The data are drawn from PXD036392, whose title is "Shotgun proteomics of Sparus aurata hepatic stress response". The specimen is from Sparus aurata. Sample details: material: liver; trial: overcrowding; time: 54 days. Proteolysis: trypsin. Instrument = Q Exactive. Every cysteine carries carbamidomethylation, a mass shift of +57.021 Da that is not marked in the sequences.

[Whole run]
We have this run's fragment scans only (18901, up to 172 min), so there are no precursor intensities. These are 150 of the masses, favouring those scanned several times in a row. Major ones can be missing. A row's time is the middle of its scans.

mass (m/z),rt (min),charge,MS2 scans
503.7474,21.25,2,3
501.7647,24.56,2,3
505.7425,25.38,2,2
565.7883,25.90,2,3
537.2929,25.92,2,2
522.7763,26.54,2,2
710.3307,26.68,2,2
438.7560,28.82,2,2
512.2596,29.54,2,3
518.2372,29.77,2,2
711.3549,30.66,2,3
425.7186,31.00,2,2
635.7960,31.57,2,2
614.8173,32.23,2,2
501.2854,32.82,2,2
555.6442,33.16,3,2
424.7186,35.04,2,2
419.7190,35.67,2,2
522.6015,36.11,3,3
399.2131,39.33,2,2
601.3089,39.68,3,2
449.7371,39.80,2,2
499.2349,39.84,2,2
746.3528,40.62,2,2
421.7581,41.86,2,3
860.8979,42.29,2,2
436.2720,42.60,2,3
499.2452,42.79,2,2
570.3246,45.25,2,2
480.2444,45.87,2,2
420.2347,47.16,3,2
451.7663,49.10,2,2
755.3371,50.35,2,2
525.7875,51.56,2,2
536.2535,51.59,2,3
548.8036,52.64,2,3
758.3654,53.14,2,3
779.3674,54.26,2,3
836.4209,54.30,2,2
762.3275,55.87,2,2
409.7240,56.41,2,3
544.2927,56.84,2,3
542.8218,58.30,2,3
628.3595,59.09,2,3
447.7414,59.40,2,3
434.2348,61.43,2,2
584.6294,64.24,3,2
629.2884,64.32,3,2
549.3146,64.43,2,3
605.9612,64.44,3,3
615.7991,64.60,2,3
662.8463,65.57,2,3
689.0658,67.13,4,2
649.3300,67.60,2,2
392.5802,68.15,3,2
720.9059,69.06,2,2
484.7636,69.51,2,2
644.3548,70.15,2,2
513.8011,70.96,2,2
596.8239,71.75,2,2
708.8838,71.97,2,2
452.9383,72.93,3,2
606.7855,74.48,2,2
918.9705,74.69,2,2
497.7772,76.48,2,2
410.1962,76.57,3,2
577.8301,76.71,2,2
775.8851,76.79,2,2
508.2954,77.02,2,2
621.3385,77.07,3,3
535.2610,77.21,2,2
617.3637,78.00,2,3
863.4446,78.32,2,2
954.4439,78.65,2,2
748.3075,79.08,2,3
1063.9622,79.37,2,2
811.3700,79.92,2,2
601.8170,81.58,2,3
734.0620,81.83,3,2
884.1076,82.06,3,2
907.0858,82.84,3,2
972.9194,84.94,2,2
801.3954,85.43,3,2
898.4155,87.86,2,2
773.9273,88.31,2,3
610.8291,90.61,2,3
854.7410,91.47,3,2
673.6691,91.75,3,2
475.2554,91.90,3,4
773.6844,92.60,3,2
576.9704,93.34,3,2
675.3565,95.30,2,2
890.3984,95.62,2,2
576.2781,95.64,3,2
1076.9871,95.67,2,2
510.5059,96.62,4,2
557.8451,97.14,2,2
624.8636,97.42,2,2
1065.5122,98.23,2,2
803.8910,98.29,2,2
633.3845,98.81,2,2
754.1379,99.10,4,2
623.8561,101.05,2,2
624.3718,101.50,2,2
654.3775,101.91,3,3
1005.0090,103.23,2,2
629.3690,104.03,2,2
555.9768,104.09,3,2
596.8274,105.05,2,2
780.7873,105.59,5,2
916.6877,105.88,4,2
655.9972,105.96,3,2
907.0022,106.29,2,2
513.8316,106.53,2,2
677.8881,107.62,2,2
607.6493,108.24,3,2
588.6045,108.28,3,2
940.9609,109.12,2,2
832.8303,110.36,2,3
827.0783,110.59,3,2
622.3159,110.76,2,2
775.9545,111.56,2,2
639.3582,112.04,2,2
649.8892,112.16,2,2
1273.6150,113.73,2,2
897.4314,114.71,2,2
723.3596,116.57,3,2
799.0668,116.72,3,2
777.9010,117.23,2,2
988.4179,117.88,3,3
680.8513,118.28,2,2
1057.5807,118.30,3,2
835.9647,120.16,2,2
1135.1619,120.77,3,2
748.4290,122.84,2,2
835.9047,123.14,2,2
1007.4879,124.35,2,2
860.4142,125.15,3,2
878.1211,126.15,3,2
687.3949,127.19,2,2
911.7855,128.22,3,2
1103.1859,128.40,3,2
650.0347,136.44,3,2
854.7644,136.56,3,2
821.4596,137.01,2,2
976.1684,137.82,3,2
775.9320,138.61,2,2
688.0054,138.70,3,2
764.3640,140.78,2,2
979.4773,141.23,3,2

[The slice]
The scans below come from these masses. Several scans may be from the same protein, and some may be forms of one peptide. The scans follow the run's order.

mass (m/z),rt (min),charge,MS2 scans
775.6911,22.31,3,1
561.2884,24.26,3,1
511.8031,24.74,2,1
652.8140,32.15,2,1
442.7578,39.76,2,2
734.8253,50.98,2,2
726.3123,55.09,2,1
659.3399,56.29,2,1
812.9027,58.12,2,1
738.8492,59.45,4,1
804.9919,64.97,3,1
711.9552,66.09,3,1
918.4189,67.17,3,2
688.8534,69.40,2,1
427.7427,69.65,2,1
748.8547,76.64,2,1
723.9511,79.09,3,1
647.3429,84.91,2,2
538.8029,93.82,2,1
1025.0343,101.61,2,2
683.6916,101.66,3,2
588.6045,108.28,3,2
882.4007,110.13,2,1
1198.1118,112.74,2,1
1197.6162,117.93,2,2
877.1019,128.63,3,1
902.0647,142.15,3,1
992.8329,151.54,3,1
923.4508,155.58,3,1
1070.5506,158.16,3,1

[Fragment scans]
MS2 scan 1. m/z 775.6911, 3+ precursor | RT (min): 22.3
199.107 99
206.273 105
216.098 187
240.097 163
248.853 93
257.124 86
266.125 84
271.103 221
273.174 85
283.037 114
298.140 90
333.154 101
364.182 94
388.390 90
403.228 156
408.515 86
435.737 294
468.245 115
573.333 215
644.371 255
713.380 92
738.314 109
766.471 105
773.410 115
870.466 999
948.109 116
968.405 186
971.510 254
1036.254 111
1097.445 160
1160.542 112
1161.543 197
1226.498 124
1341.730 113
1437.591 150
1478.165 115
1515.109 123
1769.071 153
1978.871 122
Suggested sequence: SQQQHETEEQETPEAAVQQK
Confidence: 99%
Runners-up: n/a
From: Tyrosine-protein phosphatase non-receptor type (PTPN1, A0A671U7W7)
Ions assigned: int. TP = 199.107; b2 = 216.098; int. QQ = 257.124; int. QH = 266.125; int. PEA = 298.140; y3 = 403.228; y8^2+ = 435.737; int. PEAAV = 468.245; y5 = 573.333; y6 = 644.371; b6 = 738.314; y7 = 773.410; y8 = 870.466; b8 = 968.405; y9 = 971.510; b9 = 1097.445; b12-H2O = 1437.591

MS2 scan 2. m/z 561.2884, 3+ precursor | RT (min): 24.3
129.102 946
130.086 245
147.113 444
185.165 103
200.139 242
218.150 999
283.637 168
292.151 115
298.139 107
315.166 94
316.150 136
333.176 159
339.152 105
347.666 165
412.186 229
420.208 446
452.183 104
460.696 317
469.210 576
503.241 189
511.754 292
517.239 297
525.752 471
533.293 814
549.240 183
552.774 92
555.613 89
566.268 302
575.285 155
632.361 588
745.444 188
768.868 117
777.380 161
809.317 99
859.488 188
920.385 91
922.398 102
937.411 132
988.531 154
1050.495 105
Suggested sequence: KADNHQENLVLSDAK
Confidence: 99%
Runners-up: n/a
From: Endoplasmic reticulum resident protein 27 (erp27, A0A671YHN1)
Ions assigned: y1-H2O = 129.102; y1-NH3 = 130.086; y1 = 147.113; b2 = 200.139; y2 = 218.150; b5^2+ = 283.637; b3-NH3 = 298.139; b3 = 315.166; y3-NH3 = 316.150; y3 = 333.176; b6-NH3^2+ = 339.152; b6^2+ = 347.666; b7^2+ = 412.186; y4 = 420.208; b8-NH3^2+ = 460.696; b8^2+ = 469.210; b9-NH3^2+ = 517.239; b9^2+ = 525.752; y5 = 533.293; b5-NH3 = 549.240; precursor-NH3^3+ = 555.613; b5 = 566.268; b10^2+ = 575.285; y6 = 632.361; y7 = 745.444; y14-NH3^2+ = 768.868; y14^2+ = 777.380; y8 = 859.488; b8-NH3 = 920.385; b8 = 937.411; y9 = 988.531; b9 = 1050.495

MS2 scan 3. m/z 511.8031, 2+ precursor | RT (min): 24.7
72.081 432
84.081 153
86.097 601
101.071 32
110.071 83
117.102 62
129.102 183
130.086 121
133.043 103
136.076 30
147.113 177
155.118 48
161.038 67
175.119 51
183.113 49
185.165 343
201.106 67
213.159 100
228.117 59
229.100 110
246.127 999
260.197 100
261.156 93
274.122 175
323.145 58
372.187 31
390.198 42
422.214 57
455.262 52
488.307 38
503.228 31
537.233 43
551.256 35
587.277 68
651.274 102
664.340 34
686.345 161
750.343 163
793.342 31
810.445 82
Suggested sequence: LVANHVELK
Confidence: 99%
Runners-up: n/a
From: Dolichyl-diphosphooligosaccharide--protein glycosyltransferase subunit 2 (RPN2, A0A671Z421)
Ions assigned: immonium V = 72.081; immonium K-NH3 = 84.081; immonium L/I = 86.097; immonium H = 110.071; y1-H2O = 129.102; y1-NH3 = 130.086; y1 = 147.113; a2 = 185.165; b2 = 213.159; y2 = 260.197; int. ANH = 323.145; int. VANH = 422.214; y8^2+ = 455.262; y4 = 488.307; y7 = 810.445
Another precursor seems to contribute: CIVNM(+15.99)EGGK [z=2] - y3 = 261.156; b2 = 274.122; y4 = 390.198; y5 = 537.233; y6 = 651.274; y7 = 750.343

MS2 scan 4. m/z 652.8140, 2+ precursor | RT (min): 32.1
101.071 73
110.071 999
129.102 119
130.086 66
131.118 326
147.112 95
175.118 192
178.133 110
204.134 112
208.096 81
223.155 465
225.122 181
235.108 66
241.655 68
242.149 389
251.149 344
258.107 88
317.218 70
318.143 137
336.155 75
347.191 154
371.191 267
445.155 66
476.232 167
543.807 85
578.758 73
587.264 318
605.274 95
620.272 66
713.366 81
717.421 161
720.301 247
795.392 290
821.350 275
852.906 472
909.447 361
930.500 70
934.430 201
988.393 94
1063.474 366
Suggested sequence: IQELTDEEAEK
Confidence: 99%
Runners-up: n/a
From: Nuclear migration protein nudC (NUDC, A0A671UTP3)
Ions assigned: immonium Q = 101.071; y1-H2O = 129.102; y1-NH3 = 130.086; y1 = 147.112; b2-NH3 = 225.122; b2 = 242.149; y3 = 347.191; b3 = 371.191; int. DEEA = 445.155; y4 = 476.232; y5-H2O = 587.264; y5 = 605.274; y6 = 720.301; y7 = 821.350; y8 = 934.430; y9 = 1063.474

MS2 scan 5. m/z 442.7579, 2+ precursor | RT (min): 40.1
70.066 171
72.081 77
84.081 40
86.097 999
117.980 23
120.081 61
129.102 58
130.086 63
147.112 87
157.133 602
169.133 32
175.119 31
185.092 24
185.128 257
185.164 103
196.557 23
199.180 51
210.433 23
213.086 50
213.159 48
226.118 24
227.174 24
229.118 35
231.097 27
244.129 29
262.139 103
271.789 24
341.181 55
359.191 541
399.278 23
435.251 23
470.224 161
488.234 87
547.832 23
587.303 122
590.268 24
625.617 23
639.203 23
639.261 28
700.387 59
Suggested sequence: ALIVEPDK
Confidence: 99%
Runners-up: n/a
From: Fructose-1,6-bisphosphatase 1 (fbp1b, A0A671VE97)
Ions assigned: immonium P = 70.066; immonium V = 72.081; immonium K-NH3 = 84.081; immonium L/I = 86.097; y1-H2O = 129.102; y1-NH3 = 130.086; y1 = 147.112; a2 = 157.133; int. PD-CO = 185.092; b2 = 185.128; int. IV-CO = 185.164; int. LI-CO = 199.180; int. PD = 213.086; int. IV = 213.159; int. LI = 227.174; int. VE = 229.118; y2-H2O = 244.129; y2 = 262.139; y3-H2O = 341.181; y3 = 359.191; y4-H2O = 470.224; y4 = 488.234; y5 = 587.303; y6 = 700.387

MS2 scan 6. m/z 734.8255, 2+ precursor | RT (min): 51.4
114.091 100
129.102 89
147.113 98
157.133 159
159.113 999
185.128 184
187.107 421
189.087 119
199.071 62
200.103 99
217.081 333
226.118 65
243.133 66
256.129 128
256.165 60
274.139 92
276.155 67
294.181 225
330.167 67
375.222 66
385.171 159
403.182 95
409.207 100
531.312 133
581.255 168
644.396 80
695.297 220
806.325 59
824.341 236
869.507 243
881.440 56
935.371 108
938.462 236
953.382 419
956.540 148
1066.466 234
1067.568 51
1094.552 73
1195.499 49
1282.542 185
Suggested sequence: SVSEIEENGDDFK
Confidence: 99%
Runners-up: n/a
From: Fatty acid-binding protein, liver (FABP1, A0A671V0C2)
Ions assigned: y1-H2O = 129.102; y1 = 147.113; a2 = 159.113; b2 = 187.107; int. SE-CO = 189.087; int. SE-H2O = 199.071; int. SE = 217.081; int. EI = 243.133; b3-H2O = 256.129; b3 = 274.139; y2 = 294.181; int. SEI = 330.167; b4-H2O = 385.171; b4 = 403.182; y3 = 409.207; y5 = 581.255; y6 = 695.297; y7-H2O = 806.325; y7 = 824.341; y8-H2O = 935.371; y8 = 953.382; y9 = 1066.466; y10 = 1195.499; y11 = 1282.542

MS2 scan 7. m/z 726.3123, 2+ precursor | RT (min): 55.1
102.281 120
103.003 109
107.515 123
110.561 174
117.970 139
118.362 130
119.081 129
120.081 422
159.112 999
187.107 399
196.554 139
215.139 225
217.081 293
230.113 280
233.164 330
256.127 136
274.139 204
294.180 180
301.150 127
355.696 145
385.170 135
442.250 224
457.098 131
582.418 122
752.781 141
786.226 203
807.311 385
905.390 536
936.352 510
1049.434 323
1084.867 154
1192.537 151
Relative to scan 6, the neutral mass is about 17.03 Da lighter. Recurring here: scan 6's b2, b3 and y2. Shifted by that mass: that scan's y7 to 807.311, y8 to 936.352, y9 to 1049.434.
Suggested sequence: SVSEIEEN(-17.03)GDDFK
Confidence: 70%
Runners-up: n/a
From: Fatty acid-binding protein, liver (FABP1, A0A671V0C2), if the peptide is right
Ions assigned: immonium F = 120.081; a2 = 159.112; b2 = 187.107; int. SE = 217.081; b3-H2O = 256.127; b3 = 274.139; y2 = 294.180; b4-H2O = 385.170; y7 = 807.311; y8 = 936.352; y9 = 1049.434

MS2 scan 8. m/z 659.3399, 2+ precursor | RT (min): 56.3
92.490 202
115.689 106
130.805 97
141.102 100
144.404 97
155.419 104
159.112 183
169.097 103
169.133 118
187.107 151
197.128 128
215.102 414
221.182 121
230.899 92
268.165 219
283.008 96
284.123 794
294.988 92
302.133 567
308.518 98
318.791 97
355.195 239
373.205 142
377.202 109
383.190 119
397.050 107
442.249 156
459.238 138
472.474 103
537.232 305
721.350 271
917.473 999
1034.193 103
Suggested sequence: VDSVPVAICTEK
Confidence: 99%
Runners-up: n/a
From: Endoplasmic reticulum resident protein 27 (erp27, A0A671YHN1)
Ions assigned: int. VP-CO = 169.133; a2 = 187.107; int. VP = 197.128; b2 = 215.102; int. PVA = 268.165; b3-H2O = 284.123; b3 = 302.133; y3 = 377.202; b4-H2O = 383.190; y8^2+ = 459.238; y4 = 537.232; y6 = 721.350; y8 = 917.473

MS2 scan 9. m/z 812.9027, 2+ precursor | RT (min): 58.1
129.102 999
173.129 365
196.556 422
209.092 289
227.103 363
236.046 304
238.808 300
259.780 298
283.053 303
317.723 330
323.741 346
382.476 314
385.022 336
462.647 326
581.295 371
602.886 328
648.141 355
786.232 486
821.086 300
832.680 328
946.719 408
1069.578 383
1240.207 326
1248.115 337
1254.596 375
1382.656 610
Suggested sequence: KNPEQSVNFAEFSK
Confidence: 60%
Runners-up: n/a
From: High mobility group protein B2 (hmgb2b, A0A671UKL0), if the peptide is right
Ions assigned: y1-H2O = 129.102; y5 = 581.295; y12 = 1382.656

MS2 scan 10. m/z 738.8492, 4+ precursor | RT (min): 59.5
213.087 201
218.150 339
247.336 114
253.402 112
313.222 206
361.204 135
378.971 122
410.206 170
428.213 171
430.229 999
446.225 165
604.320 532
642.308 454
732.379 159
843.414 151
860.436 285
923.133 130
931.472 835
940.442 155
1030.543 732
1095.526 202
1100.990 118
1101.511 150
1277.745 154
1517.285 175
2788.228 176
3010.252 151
Suggested sequence: AKIDDADDTKPEEWDKPENIPDPDAK
Confidence: 60%
Runners-up: n/a
From: Calreticulin (calr3b, A0A671YW03), if the peptide is right
Ions assigned: y2 = 218.150; b3 = 313.222; y4 = 430.229; y6 = 642.308; y16^2+ = 940.442; y10 = 1095.526; b25-H2O = 2788.228

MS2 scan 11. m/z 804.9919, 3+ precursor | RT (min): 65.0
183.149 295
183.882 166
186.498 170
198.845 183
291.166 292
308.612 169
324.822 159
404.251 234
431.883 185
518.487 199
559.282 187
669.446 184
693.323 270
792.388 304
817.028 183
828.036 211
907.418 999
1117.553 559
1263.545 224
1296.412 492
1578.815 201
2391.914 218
Suggested sequence: DKDTDCCGDNDPIDVCEIGSK
Confidence: 90%
Runners-up: n/a
From: inorganic diphosphatase (PPA1, A0A671XX14)
Ions assigned: y3 = 291.166; y4 = 404.251; y10^2+ = 559.282; y6 = 693.323; y7 = 792.388; y8 = 907.418; y10 = 1117.553; b11 = 1296.412

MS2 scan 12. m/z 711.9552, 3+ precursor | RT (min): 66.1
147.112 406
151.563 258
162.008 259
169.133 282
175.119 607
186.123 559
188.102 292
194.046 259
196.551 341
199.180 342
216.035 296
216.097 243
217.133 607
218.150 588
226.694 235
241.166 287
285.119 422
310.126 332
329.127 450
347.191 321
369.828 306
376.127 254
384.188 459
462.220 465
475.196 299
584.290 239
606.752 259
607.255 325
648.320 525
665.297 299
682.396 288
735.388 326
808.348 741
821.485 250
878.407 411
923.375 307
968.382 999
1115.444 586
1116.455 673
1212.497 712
Suggested sequence: NTCVSASDSPFCCSVDEAK
Confidence: 99%
Runners-up: n/a
From: inorganic diphosphatase (PPA1, A0A671XX14)
Ions assigned: y1 = 147.112; a2 = 188.102; b2 = 216.097; y2 = 218.150; y3 = 347.191; b3 = 376.127; y4 = 462.220; b4 = 475.196; y10^2+ = 606.752; y10^2+ M+1 = 607.255; y6 = 648.320; y7 = 808.348; y8 = 968.382; y9 = 1115.444; y9 M+1 = 1116.455; y10 = 1212.497

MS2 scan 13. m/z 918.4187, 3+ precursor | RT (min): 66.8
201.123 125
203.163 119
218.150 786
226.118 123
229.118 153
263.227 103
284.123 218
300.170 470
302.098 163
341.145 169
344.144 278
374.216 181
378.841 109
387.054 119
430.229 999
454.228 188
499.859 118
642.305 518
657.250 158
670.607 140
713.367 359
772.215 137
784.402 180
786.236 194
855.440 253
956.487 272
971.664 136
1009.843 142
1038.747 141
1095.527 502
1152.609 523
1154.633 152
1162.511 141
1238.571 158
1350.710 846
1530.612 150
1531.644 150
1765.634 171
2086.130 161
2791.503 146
Suggested sequence: IDDADDTKPEEWDKPENIPDPDAK
Confidence: 90%
Runners-up: n/a
From: Calreticulin (calr3b, A0A671YW03)
Ions assigned: a2 = 201.123; y2 = 218.150; b2 = 229.118; int. PDA = 284.123; int. DDA = 302.098; int. PEN = 341.145; b3 = 344.144; y4 = 430.229; int. PENI = 454.228; y6 = 642.305; int. PEEWD = 657.250; y10 = 1095.527; b20^2+ = 1162.511; b13 = 1530.612

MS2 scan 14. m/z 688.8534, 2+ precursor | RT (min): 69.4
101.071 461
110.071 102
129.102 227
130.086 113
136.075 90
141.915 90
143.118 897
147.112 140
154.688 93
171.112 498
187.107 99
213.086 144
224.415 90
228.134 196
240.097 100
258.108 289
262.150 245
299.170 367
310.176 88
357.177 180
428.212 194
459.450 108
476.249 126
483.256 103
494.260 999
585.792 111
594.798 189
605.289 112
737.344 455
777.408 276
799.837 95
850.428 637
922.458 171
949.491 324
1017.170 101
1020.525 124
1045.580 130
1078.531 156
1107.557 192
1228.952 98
Suggested sequence: GIQEVLNEPSYK
Confidence: 99%
Runners-up: n/a
From: Uncharacterized protein (A0A671VJU6)
Ions assigned: immonium Q = 101.071; y1-H2O = 129.102; y1-NH3 = 130.086; immonium Y = 136.075; a2 = 143.118; y1 = 147.112; b2 = 171.112; int. LN = 228.134; int. QE-H2O = 240.097; int. QE = 258.108; b3 = 299.170; y2 = 310.176; int. QEV = 357.177; b4 = 428.212; y4-H2O = 476.249; y4 = 494.260; y10-H2O^2+ = 594.798; y5-H2O = 605.289; y6 = 737.344; y7 = 850.428; y8 = 949.491; y9 = 1078.531

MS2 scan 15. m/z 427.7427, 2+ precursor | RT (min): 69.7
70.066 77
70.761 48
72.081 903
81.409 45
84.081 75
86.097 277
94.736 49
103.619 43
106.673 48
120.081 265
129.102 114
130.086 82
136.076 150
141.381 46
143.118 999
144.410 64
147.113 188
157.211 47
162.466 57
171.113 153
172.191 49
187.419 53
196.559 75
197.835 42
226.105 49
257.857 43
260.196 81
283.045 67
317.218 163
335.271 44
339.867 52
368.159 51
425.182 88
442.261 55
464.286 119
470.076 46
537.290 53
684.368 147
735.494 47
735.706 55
Suggested sequence: AVGYFGLK
Confidence: 99%
Runners-up: n/a
From: Endoplasmic reticulum resident protein 27 (erp27, A0A671YHN1)
Ions assigned: immonium V = 72.081; immonium K-NH3 = 84.081; immonium L/I = 86.097; immonium F = 120.081; y1-H2O = 129.102; y1-NH3 = 130.086; immonium Y = 136.076; a2 = 143.118; y1 = 147.113; b2 = 171.113; y2 = 260.196; y3 = 317.218; int. GYF = 368.159; int. GYFG = 425.182; y4 = 464.286; y6 = 684.368

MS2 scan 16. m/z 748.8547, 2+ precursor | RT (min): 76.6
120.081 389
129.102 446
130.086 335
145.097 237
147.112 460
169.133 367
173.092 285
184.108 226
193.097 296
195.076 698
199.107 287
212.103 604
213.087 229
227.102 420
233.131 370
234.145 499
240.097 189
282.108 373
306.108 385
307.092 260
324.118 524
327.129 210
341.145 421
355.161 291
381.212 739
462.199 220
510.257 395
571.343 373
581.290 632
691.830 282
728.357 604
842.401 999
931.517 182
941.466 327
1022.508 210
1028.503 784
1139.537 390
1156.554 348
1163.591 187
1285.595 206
Suggested sequence: NPEQSVNFAEFSK
Confidence: 99%
Runners-up: n/a
From: High mobility group protein B2 (hmgb2b, A0A671UKL0)
Ions assigned: immonium F = 120.081; y1-H2O = 129.102; y1-NH3 = 130.086; y1 = 147.112; a2 = 184.108; b2-NH3 = 195.076; int. PE-CO = 199.107; b2 = 212.103; int. PE = 227.102; y2 = 234.145; b3-NH3 = 324.118; b3 = 341.145; int. PEQ = 355.161; y3 = 381.212; int. NFAE = 462.199; y4 = 510.257; y5 = 581.290; y12^2+ = 691.830; y6 = 728.357; y7 = 842.401; y8 = 941.466; y9 = 1028.503; y10-NH3 = 1139.537; y10 = 1156.554; y11 = 1285.595

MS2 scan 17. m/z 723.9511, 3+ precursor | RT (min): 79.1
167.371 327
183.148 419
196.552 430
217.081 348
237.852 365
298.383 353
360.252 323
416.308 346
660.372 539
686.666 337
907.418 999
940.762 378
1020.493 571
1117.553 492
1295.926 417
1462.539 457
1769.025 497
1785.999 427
Suggested sequence: DTDCCGDNDPIDVCEIGSK
Confidence: 60%
Runners-up: n/a
From: inorganic diphosphatase (PPA1, A0A671XX14), if the peptide is right
Ions assigned: b2 = 217.081; y8 = 907.418; y9 = 1020.493; y10 = 1117.553

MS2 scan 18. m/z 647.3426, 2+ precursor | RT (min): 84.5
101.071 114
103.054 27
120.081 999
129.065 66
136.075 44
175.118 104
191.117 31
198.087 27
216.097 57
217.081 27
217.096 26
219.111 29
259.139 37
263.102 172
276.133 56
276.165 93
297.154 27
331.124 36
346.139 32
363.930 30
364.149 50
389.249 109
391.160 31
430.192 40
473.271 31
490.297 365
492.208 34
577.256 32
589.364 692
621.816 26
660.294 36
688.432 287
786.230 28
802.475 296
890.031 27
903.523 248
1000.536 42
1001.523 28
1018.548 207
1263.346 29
Suggested sequence: GAFDTNVVTLTR
Confidence: 99%
Runners-up: n/a
From: Fructose-1,6-bisphosphatase 1 (fbp1b, A0A671VE97)
Ions assigned: a2 = 101.071; immonium F = 120.081; b2 = 129.065; y1 = 175.118; int. AF-CO = 191.117; int. TN-H2O = 198.087; int. TN = 216.097; int. DT = 217.081; int. AF = 219.111; y2-NH3 = 259.139; int. FD = 263.102; b3 = 276.133; y2 = 276.165; int. DTN = 331.124; int. FDT-H2O = 346.139; int. FDT = 364.149; y3 = 389.249; b4 = 391.160; int. DTNV = 430.192; y4-NH3 = 473.271; y4 = 490.297; b5 = 492.208; y5 = 589.364; y6 = 688.432; y7 = 802.475; y8 = 903.523; y9-H2O = 1000.536; y9-NH3 = 1001.523; y9 = 1018.548

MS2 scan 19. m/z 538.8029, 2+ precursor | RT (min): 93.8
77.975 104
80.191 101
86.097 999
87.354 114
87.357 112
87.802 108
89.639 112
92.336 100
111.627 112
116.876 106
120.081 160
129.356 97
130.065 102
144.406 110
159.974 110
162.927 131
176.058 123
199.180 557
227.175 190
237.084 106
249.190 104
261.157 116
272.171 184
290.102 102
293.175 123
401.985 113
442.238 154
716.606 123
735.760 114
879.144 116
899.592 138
Suggested sequence: LLEAIFENK
Confidence: 90%
Runners-up: n/a
From: Uncharacterized protein (A0A671VJU6)
Ions assigned: immonium L/I = 86.097; immonium F = 120.081; a2 = 199.180; b2 = 227.175; y2 = 261.157

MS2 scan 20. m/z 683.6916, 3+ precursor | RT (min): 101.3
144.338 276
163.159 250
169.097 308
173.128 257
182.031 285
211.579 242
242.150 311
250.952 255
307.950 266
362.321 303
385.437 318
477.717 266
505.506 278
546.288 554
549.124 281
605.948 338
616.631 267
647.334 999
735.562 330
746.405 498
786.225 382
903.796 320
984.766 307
Suggested sequence: AGIANLYGIAGSTNVTGDQVK
Confidence: 60%
Runners-up: n/a
From: Fructose-1,6-bisphosphatase 1 (fbp1b, A0A671VE97), if the peptide is right
Ions assigned: b3 = 242.150; y5 = 546.288; y6 = 647.334; y7 = 746.405

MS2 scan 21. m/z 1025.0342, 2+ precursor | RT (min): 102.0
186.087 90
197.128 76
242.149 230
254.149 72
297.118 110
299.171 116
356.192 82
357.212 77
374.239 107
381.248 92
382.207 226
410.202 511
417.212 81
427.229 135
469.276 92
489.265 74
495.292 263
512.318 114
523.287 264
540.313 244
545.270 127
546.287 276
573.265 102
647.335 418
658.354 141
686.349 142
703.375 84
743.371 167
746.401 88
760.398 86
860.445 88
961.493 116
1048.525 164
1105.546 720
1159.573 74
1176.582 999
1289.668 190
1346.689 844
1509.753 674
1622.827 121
Suggested sequence: AGIANLYGIAGSTNVTGDQVK
Confidence: 99%
Runners-up: n/a
From: Fructose-1,6-bisphosphatase 1 (fbp1b, A0A671VE97)
Ions assigned: int. AN = 186.087; b3 = 242.149; int. IAN = 299.171; int. GIAN = 356.192; y3-NH3 = 357.212; y3 = 374.239; b5-NH3 = 410.202; b5 = 427.229; y4 = 489.265; a6 = 512.318; b6-NH3 = 523.287; b6 = 540.313; y5 = 546.287; y6 = 647.335; b7-NH3 = 686.349; b7 = 703.375; b8-NH3 = 743.371; y7 = 746.401; b8 = 760.398; y8 = 860.445; y9 = 961.493; y10 = 1048.525; y11 = 1105.546; y12 = 1176.582; y13 = 1289.668; y14 = 1346.689; y15 = 1509.753; y16 = 1622.827

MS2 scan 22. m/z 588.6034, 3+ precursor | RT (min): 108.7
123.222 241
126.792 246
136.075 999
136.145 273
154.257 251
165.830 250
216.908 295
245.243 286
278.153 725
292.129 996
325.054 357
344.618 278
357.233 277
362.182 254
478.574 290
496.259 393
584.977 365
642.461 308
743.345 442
Suggested sequence: YQLESQENFEAFMK
Confidence: 60%
Runners-up: n/a
From: Fatty acid-binding protein, liver (FABP1, A0A671V0C2), if the peptide is right
Ions assigned: immonium Y = 136.075; y2 = 278.153; b2 = 292.129; y4 = 496.259

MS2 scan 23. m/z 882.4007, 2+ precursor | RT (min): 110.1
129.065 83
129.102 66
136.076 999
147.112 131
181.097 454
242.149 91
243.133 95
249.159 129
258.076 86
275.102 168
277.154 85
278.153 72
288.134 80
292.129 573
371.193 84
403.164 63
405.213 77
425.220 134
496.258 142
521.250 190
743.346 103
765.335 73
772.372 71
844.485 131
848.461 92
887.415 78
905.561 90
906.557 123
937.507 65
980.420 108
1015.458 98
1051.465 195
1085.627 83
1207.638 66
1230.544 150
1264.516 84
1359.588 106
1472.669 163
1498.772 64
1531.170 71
Suggested sequence: YQLESQENFEAFMK
Confidence: 99%
Runners-up: n/a
From: Fatty acid-binding protein, liver (FABP1, A0A671V0C2)
Ions assigned: y1-H2O = 129.102; immonium Y = 136.076; y1 = 147.112; int. QL = 242.149; int. LE = 243.133; b2-NH3 = 275.102; y2 = 278.153; b2 = 292.129; int. QLE = 371.193; b3 = 405.213; y3 = 425.220; y4 = 496.258; y6 = 772.372; y8 = 1015.458; y10 = 1230.544; y11 = 1359.588; y12 = 1472.669

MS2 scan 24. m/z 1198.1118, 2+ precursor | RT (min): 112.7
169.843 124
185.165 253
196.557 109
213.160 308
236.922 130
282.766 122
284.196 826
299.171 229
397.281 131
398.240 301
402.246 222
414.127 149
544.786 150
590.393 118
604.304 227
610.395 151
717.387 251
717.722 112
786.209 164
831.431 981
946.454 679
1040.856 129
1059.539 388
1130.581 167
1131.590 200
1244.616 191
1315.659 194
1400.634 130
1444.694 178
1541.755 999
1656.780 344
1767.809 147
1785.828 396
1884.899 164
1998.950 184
Suggested sequence: VIAINVEDPEANALN(+0.98)NISDVQR
Confidence: 95%
Runners-up: n/a
From: inorganic diphosphatase (PPA1, A0A671XX14)
Ions assigned: a2 = 185.165; b2 = 213.160; b3 = 284.196; int. AIN = 299.171; b4 = 397.281; int. AINV = 398.240; y3 = 402.246; y5 = 604.304; b6 = 610.395; y6 = 717.387; y7 = 831.431; y8 = 946.454; y9 = 1059.539; y10 = 1130.581; y10 M+1 = 1131.590; y11 = 1244.616; y12 = 1315.659; y13 = 1444.694; y14 = 1541.755; y15 = 1656.780; y16-H2O = 1767.809; y16 = 1785.828; y17 = 1884.899; y18 = 1998.950

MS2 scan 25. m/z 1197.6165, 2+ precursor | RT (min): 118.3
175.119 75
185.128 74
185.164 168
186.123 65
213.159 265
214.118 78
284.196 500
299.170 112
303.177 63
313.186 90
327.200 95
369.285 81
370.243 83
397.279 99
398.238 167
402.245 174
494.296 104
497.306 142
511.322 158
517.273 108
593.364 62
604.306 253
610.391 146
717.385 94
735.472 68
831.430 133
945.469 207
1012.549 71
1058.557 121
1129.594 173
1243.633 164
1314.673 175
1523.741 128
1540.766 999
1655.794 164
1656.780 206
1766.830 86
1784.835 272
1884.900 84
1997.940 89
Against scan 24, the neutral mass is about 0.99 Da lighter. Shared peaks include scan 24's b2, b3, b4, b6, y3, y5, y6 and y7. Shifted by that mass: scan 24's y8 to 945.469, y9 to 1058.557, y10 to 1129.594, y11 to 1243.633, y12 to 1314.673.
Suggested sequence: VIAINVEDPEANALNNISDVQR
Confidence: 99%
Runners-up: n/a
From: inorganic diphosphatase (PPA1, A0A671XX14)
Ions assigned: y1 = 175.119; int. IA = 185.128; a2 = 185.164; int. NV-CO = 186.123; b2 = 213.159; int. NV = 214.118; b3 = 284.196; int. AIN = 299.170; y2 = 303.177; int. INV = 327.200; a4 = 369.285; b4 = 397.279; int. AINV = 398.238; y3 = 402.245; b5-NH3 = 494.296; b5 = 511.322; y4 = 517.273; b6-NH3 = 593.364; y5 = 604.306; b6 = 610.391; y6 = 717.385; y7 = 831.430; y8 = 945.469; y9 = 1058.557; y10 = 1129.594; y11 = 1243.633; y12 = 1314.673; y14-NH3 = 1523.741; y14 = 1540.766; y15 = 1655.794; y16-H2O = 1766.830; y16 = 1784.835; y18 = 1997.940

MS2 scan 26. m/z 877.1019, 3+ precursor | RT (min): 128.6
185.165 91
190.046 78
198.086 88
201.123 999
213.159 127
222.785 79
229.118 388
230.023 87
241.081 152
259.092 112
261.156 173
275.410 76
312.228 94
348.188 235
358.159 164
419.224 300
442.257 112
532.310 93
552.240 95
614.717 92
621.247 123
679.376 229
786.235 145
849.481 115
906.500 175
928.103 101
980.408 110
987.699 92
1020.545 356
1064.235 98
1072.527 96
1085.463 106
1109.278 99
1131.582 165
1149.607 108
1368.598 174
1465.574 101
Suggested sequence: DLEEETGLHTGWIQNGGLFIASNK
Confidence: 90%
Runners-up: n/a
From: Sarcosine dehydrogenase, mitochondrial (SARDH, A0A671X3W7)
Ions assigned: a2 = 201.123; b2 = 229.118; int. EE-H2O = 241.081; int. EE = 259.092; y2 = 261.156; y3 = 348.188; b3 = 358.159; y4 = 419.224; y5 = 532.310; y6 = 679.376; y8 = 849.481; y9 = 906.500; y10 = 1020.545; y11-NH3 = 1131.582; b12 = 1368.598

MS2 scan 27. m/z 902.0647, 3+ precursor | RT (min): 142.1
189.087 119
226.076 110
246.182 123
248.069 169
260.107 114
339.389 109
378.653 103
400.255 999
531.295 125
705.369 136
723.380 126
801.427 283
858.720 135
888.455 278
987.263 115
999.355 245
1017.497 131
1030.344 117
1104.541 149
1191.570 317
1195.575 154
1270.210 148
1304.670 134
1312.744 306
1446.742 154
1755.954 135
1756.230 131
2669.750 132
Suggested sequence: SCTEGFEGMMQAALSSESGGGVMPGVK
Confidence: 90%
Runners-up: n/a
From: Neutral cholesterol ester hydrolase 1 (nceh1a, A0A671WPV2)
Ions assigned: y2 = 246.182; b2 = 248.069; int. MQ = 260.107; y4 = 400.255; y5 = 531.295; y9 = 801.427; y10 = 888.455; b9 = 999.355; y11 = 1017.497; y12 = 1104.541; y13 = 1191.570; y14 = 1304.670; y16 = 1446.742

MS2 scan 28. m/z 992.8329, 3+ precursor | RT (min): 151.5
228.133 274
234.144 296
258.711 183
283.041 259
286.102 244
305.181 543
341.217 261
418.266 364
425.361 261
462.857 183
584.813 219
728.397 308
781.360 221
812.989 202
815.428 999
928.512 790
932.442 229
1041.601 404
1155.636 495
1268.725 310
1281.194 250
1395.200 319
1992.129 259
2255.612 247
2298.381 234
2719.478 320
Suggested sequence: STDDTTAEEFRDLLNLNLISYFLASK
Confidence: 90%
Runners-up: n/a
From: 17-beta-hydroxysteroid dehydrogenase 14 (HSD17B14, A0A671X6V8)
Ions assigned: int. LN = 228.133; y2 = 234.144; b3-H2O = 286.102; y3 = 305.181; int. LLN = 341.217; y4 = 418.266; y6 = 728.397; y7 = 815.428; y8 = 928.512; y9 = 1041.601; y10 = 1155.636; y11 = 1268.725

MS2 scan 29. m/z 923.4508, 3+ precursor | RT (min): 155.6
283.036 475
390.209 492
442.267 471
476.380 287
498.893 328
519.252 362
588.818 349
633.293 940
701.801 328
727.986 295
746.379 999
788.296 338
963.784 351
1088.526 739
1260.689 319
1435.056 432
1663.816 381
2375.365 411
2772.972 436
Suggested sequence: DAPITYEALMGLEYLDQVLNESQR
Confidence: 90%
Runners-up: n/a
From: Cytochrome P450, family 3, subfamily c, polypeptide 3 (LOC115596228, A0A671WKU0)
Ions assigned: y3 = 390.209; y4 = 519.252; y5 = 633.293; y6 = 746.379; y9 = 1088.526; y14 = 1663.816

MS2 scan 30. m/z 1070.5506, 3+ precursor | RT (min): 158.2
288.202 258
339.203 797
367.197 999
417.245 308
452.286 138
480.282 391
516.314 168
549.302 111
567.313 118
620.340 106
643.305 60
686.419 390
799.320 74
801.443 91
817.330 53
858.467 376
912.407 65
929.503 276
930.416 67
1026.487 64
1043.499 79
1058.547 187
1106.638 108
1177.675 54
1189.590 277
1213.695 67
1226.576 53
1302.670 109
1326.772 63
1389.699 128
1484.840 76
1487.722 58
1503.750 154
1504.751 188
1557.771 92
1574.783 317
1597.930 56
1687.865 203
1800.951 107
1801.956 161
Suggested sequence: (-17.03)-QAAIISAEGDSQAALLIANSLMEAGDGLVELR
Confidence: 99%
Runners-up: n/a
From: Prohibitin (PHB1, A0A671W5R5)
Ions assigned: y2 = 288.202; a4 = 339.203; b4 = 367.197; y3 = 417.245; a5 = 452.286; b5 = 480.282; y4 = 516.314; b6-H2O = 549.302; b6 = 567.313; b7-H2O = 620.340; y6 = 686.419; y7 = 801.443; y8 = 858.467; y9 = 929.503; y10 = 1058.547; y11 = 1189.590; y12 = 1302.670; y13 = 1389.699; y14 = 1503.750; b16-H2O = 1504.751; y15 = 1574.783; y16 = 1687.865; y17 = 1800.951; y17 M+1 = 1801.956

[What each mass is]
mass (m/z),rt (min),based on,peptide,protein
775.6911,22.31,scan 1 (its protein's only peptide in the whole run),SQQQHETEEQETPEAAVQQK,PTPN1 (rests on one peptide)
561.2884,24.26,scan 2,KADNHQENLVLSDAK,erp27
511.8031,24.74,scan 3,LVANHVELK,RPN2
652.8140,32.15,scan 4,IQELTDEEAEK,NUDC
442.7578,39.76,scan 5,ALIVEPDK,fbp1b
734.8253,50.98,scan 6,SVSEIEENGDDFK,FABP1
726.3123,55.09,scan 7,SVSEIEEN(-17.03)GDDFK (uncertain),"FABP1, if the peptide is right"
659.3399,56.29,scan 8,VDSVPVAICTEK,erp27
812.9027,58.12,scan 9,KNPEQSVNFAEFSK (uncertain),"hmgb2b, if the peptide is right"
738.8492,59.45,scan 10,AKIDDADDTKPEEWDKPENIPDPDAK (uncertain),"calr3b, if the peptide is right"
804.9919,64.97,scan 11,DKDTDCCGDNDPIDVCEIGSK,PPA1
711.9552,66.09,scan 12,NTCVSASDSPFCCSVDEAK,PPA1
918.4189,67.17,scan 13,IDDADDTKPEEWDKPENIPDPDAK,calr3b
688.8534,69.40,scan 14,GIQEVLNEPSYK,Uncharacterized protein (A0A671VJU6)
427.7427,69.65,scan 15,AVGYFGLK,erp27
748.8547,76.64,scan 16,NPEQSVNFAEFSK,hmgb2b
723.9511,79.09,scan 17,DTDCCGDNDPIDVCEIGSK (uncertain),"PPA1, if the peptide is right"
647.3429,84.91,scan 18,GAFDTNVVTLTR,fbp1b
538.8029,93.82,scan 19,LLEAIFENK,Uncharacterized protein (A0A671VJU6)
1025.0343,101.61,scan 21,AGIANLYGIAGSTNVTGDQVK,fbp1b
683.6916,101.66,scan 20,AGIANLYGIAGSTNVTGDQVK (uncertain),"fbp1b, if the peptide is right"
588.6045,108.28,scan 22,YQLESQENFEAFMK (uncertain),"FABP1, if the peptide is right"
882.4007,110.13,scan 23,YQLESQENFEAFMK,FABP1
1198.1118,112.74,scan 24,VIAINVEDPEANALN(+0.98)NISDVQR,PPA1
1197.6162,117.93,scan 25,VIAINVEDPEANALNNISDVQR,PPA1
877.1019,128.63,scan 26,DLEEETGLHTGWIQNGGLFIASNK,SARDH
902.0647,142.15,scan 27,SCTEGFEGMMQAALSSESGGGVMPGVK,nceh1a
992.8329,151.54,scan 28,STDDTTAEEFRDLLNLNLISYFLASK,HSD17B14
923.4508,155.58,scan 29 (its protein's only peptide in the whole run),DAPITYEALMGLEYLDQVLNESQR,"Cytochrome P450, family 3, subfamily c, polypeptide 3 (A0A671WKU0) (rests on one peptide)"
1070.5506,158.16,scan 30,(-17.03)-QAAIISAEGDSQAALLIANSLMEAGDGLVELR,PHB1

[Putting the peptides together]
- Scans 2, 8 and 15: 3 peptides of Endoplasmic reticulum resident protein 27 (erp27, A0A671YHN1). These scans cover residues 65-76, 94-108 and 191-198 of its 254 residues.
- Scans 5, 18 and 21: 3 peptides of Fructose-1,6-bisphosphatase 1 (fbp1b, A0A671VE97). These scans cover residues 5-16, 52-72 and 103-110 of its 337 residues. Scan 20 may belong here too.
- Scans 6 and 23: 2 peptides of Fatty acid-binding protein, liver (FABP1, A0A671V0C2). These scans cover residues 86-99 and 116-128 of its 206 residues. Scans 7 and 22 may belong here too.
- Scans 11, 12, 24 and 25: 3 peptides of inorganic diphosphatase (PPA1, A0A671XX14). These scans cover residues 109-129, 157-178 and 245-263 of its 291 residues. Scan 17 may belong here too.
- Scans 14 and 19: 2 peptides of Uncharacterized protein (A0A671VJU6). These scans cover residues 141-149 and 441-452 of its 540 residues.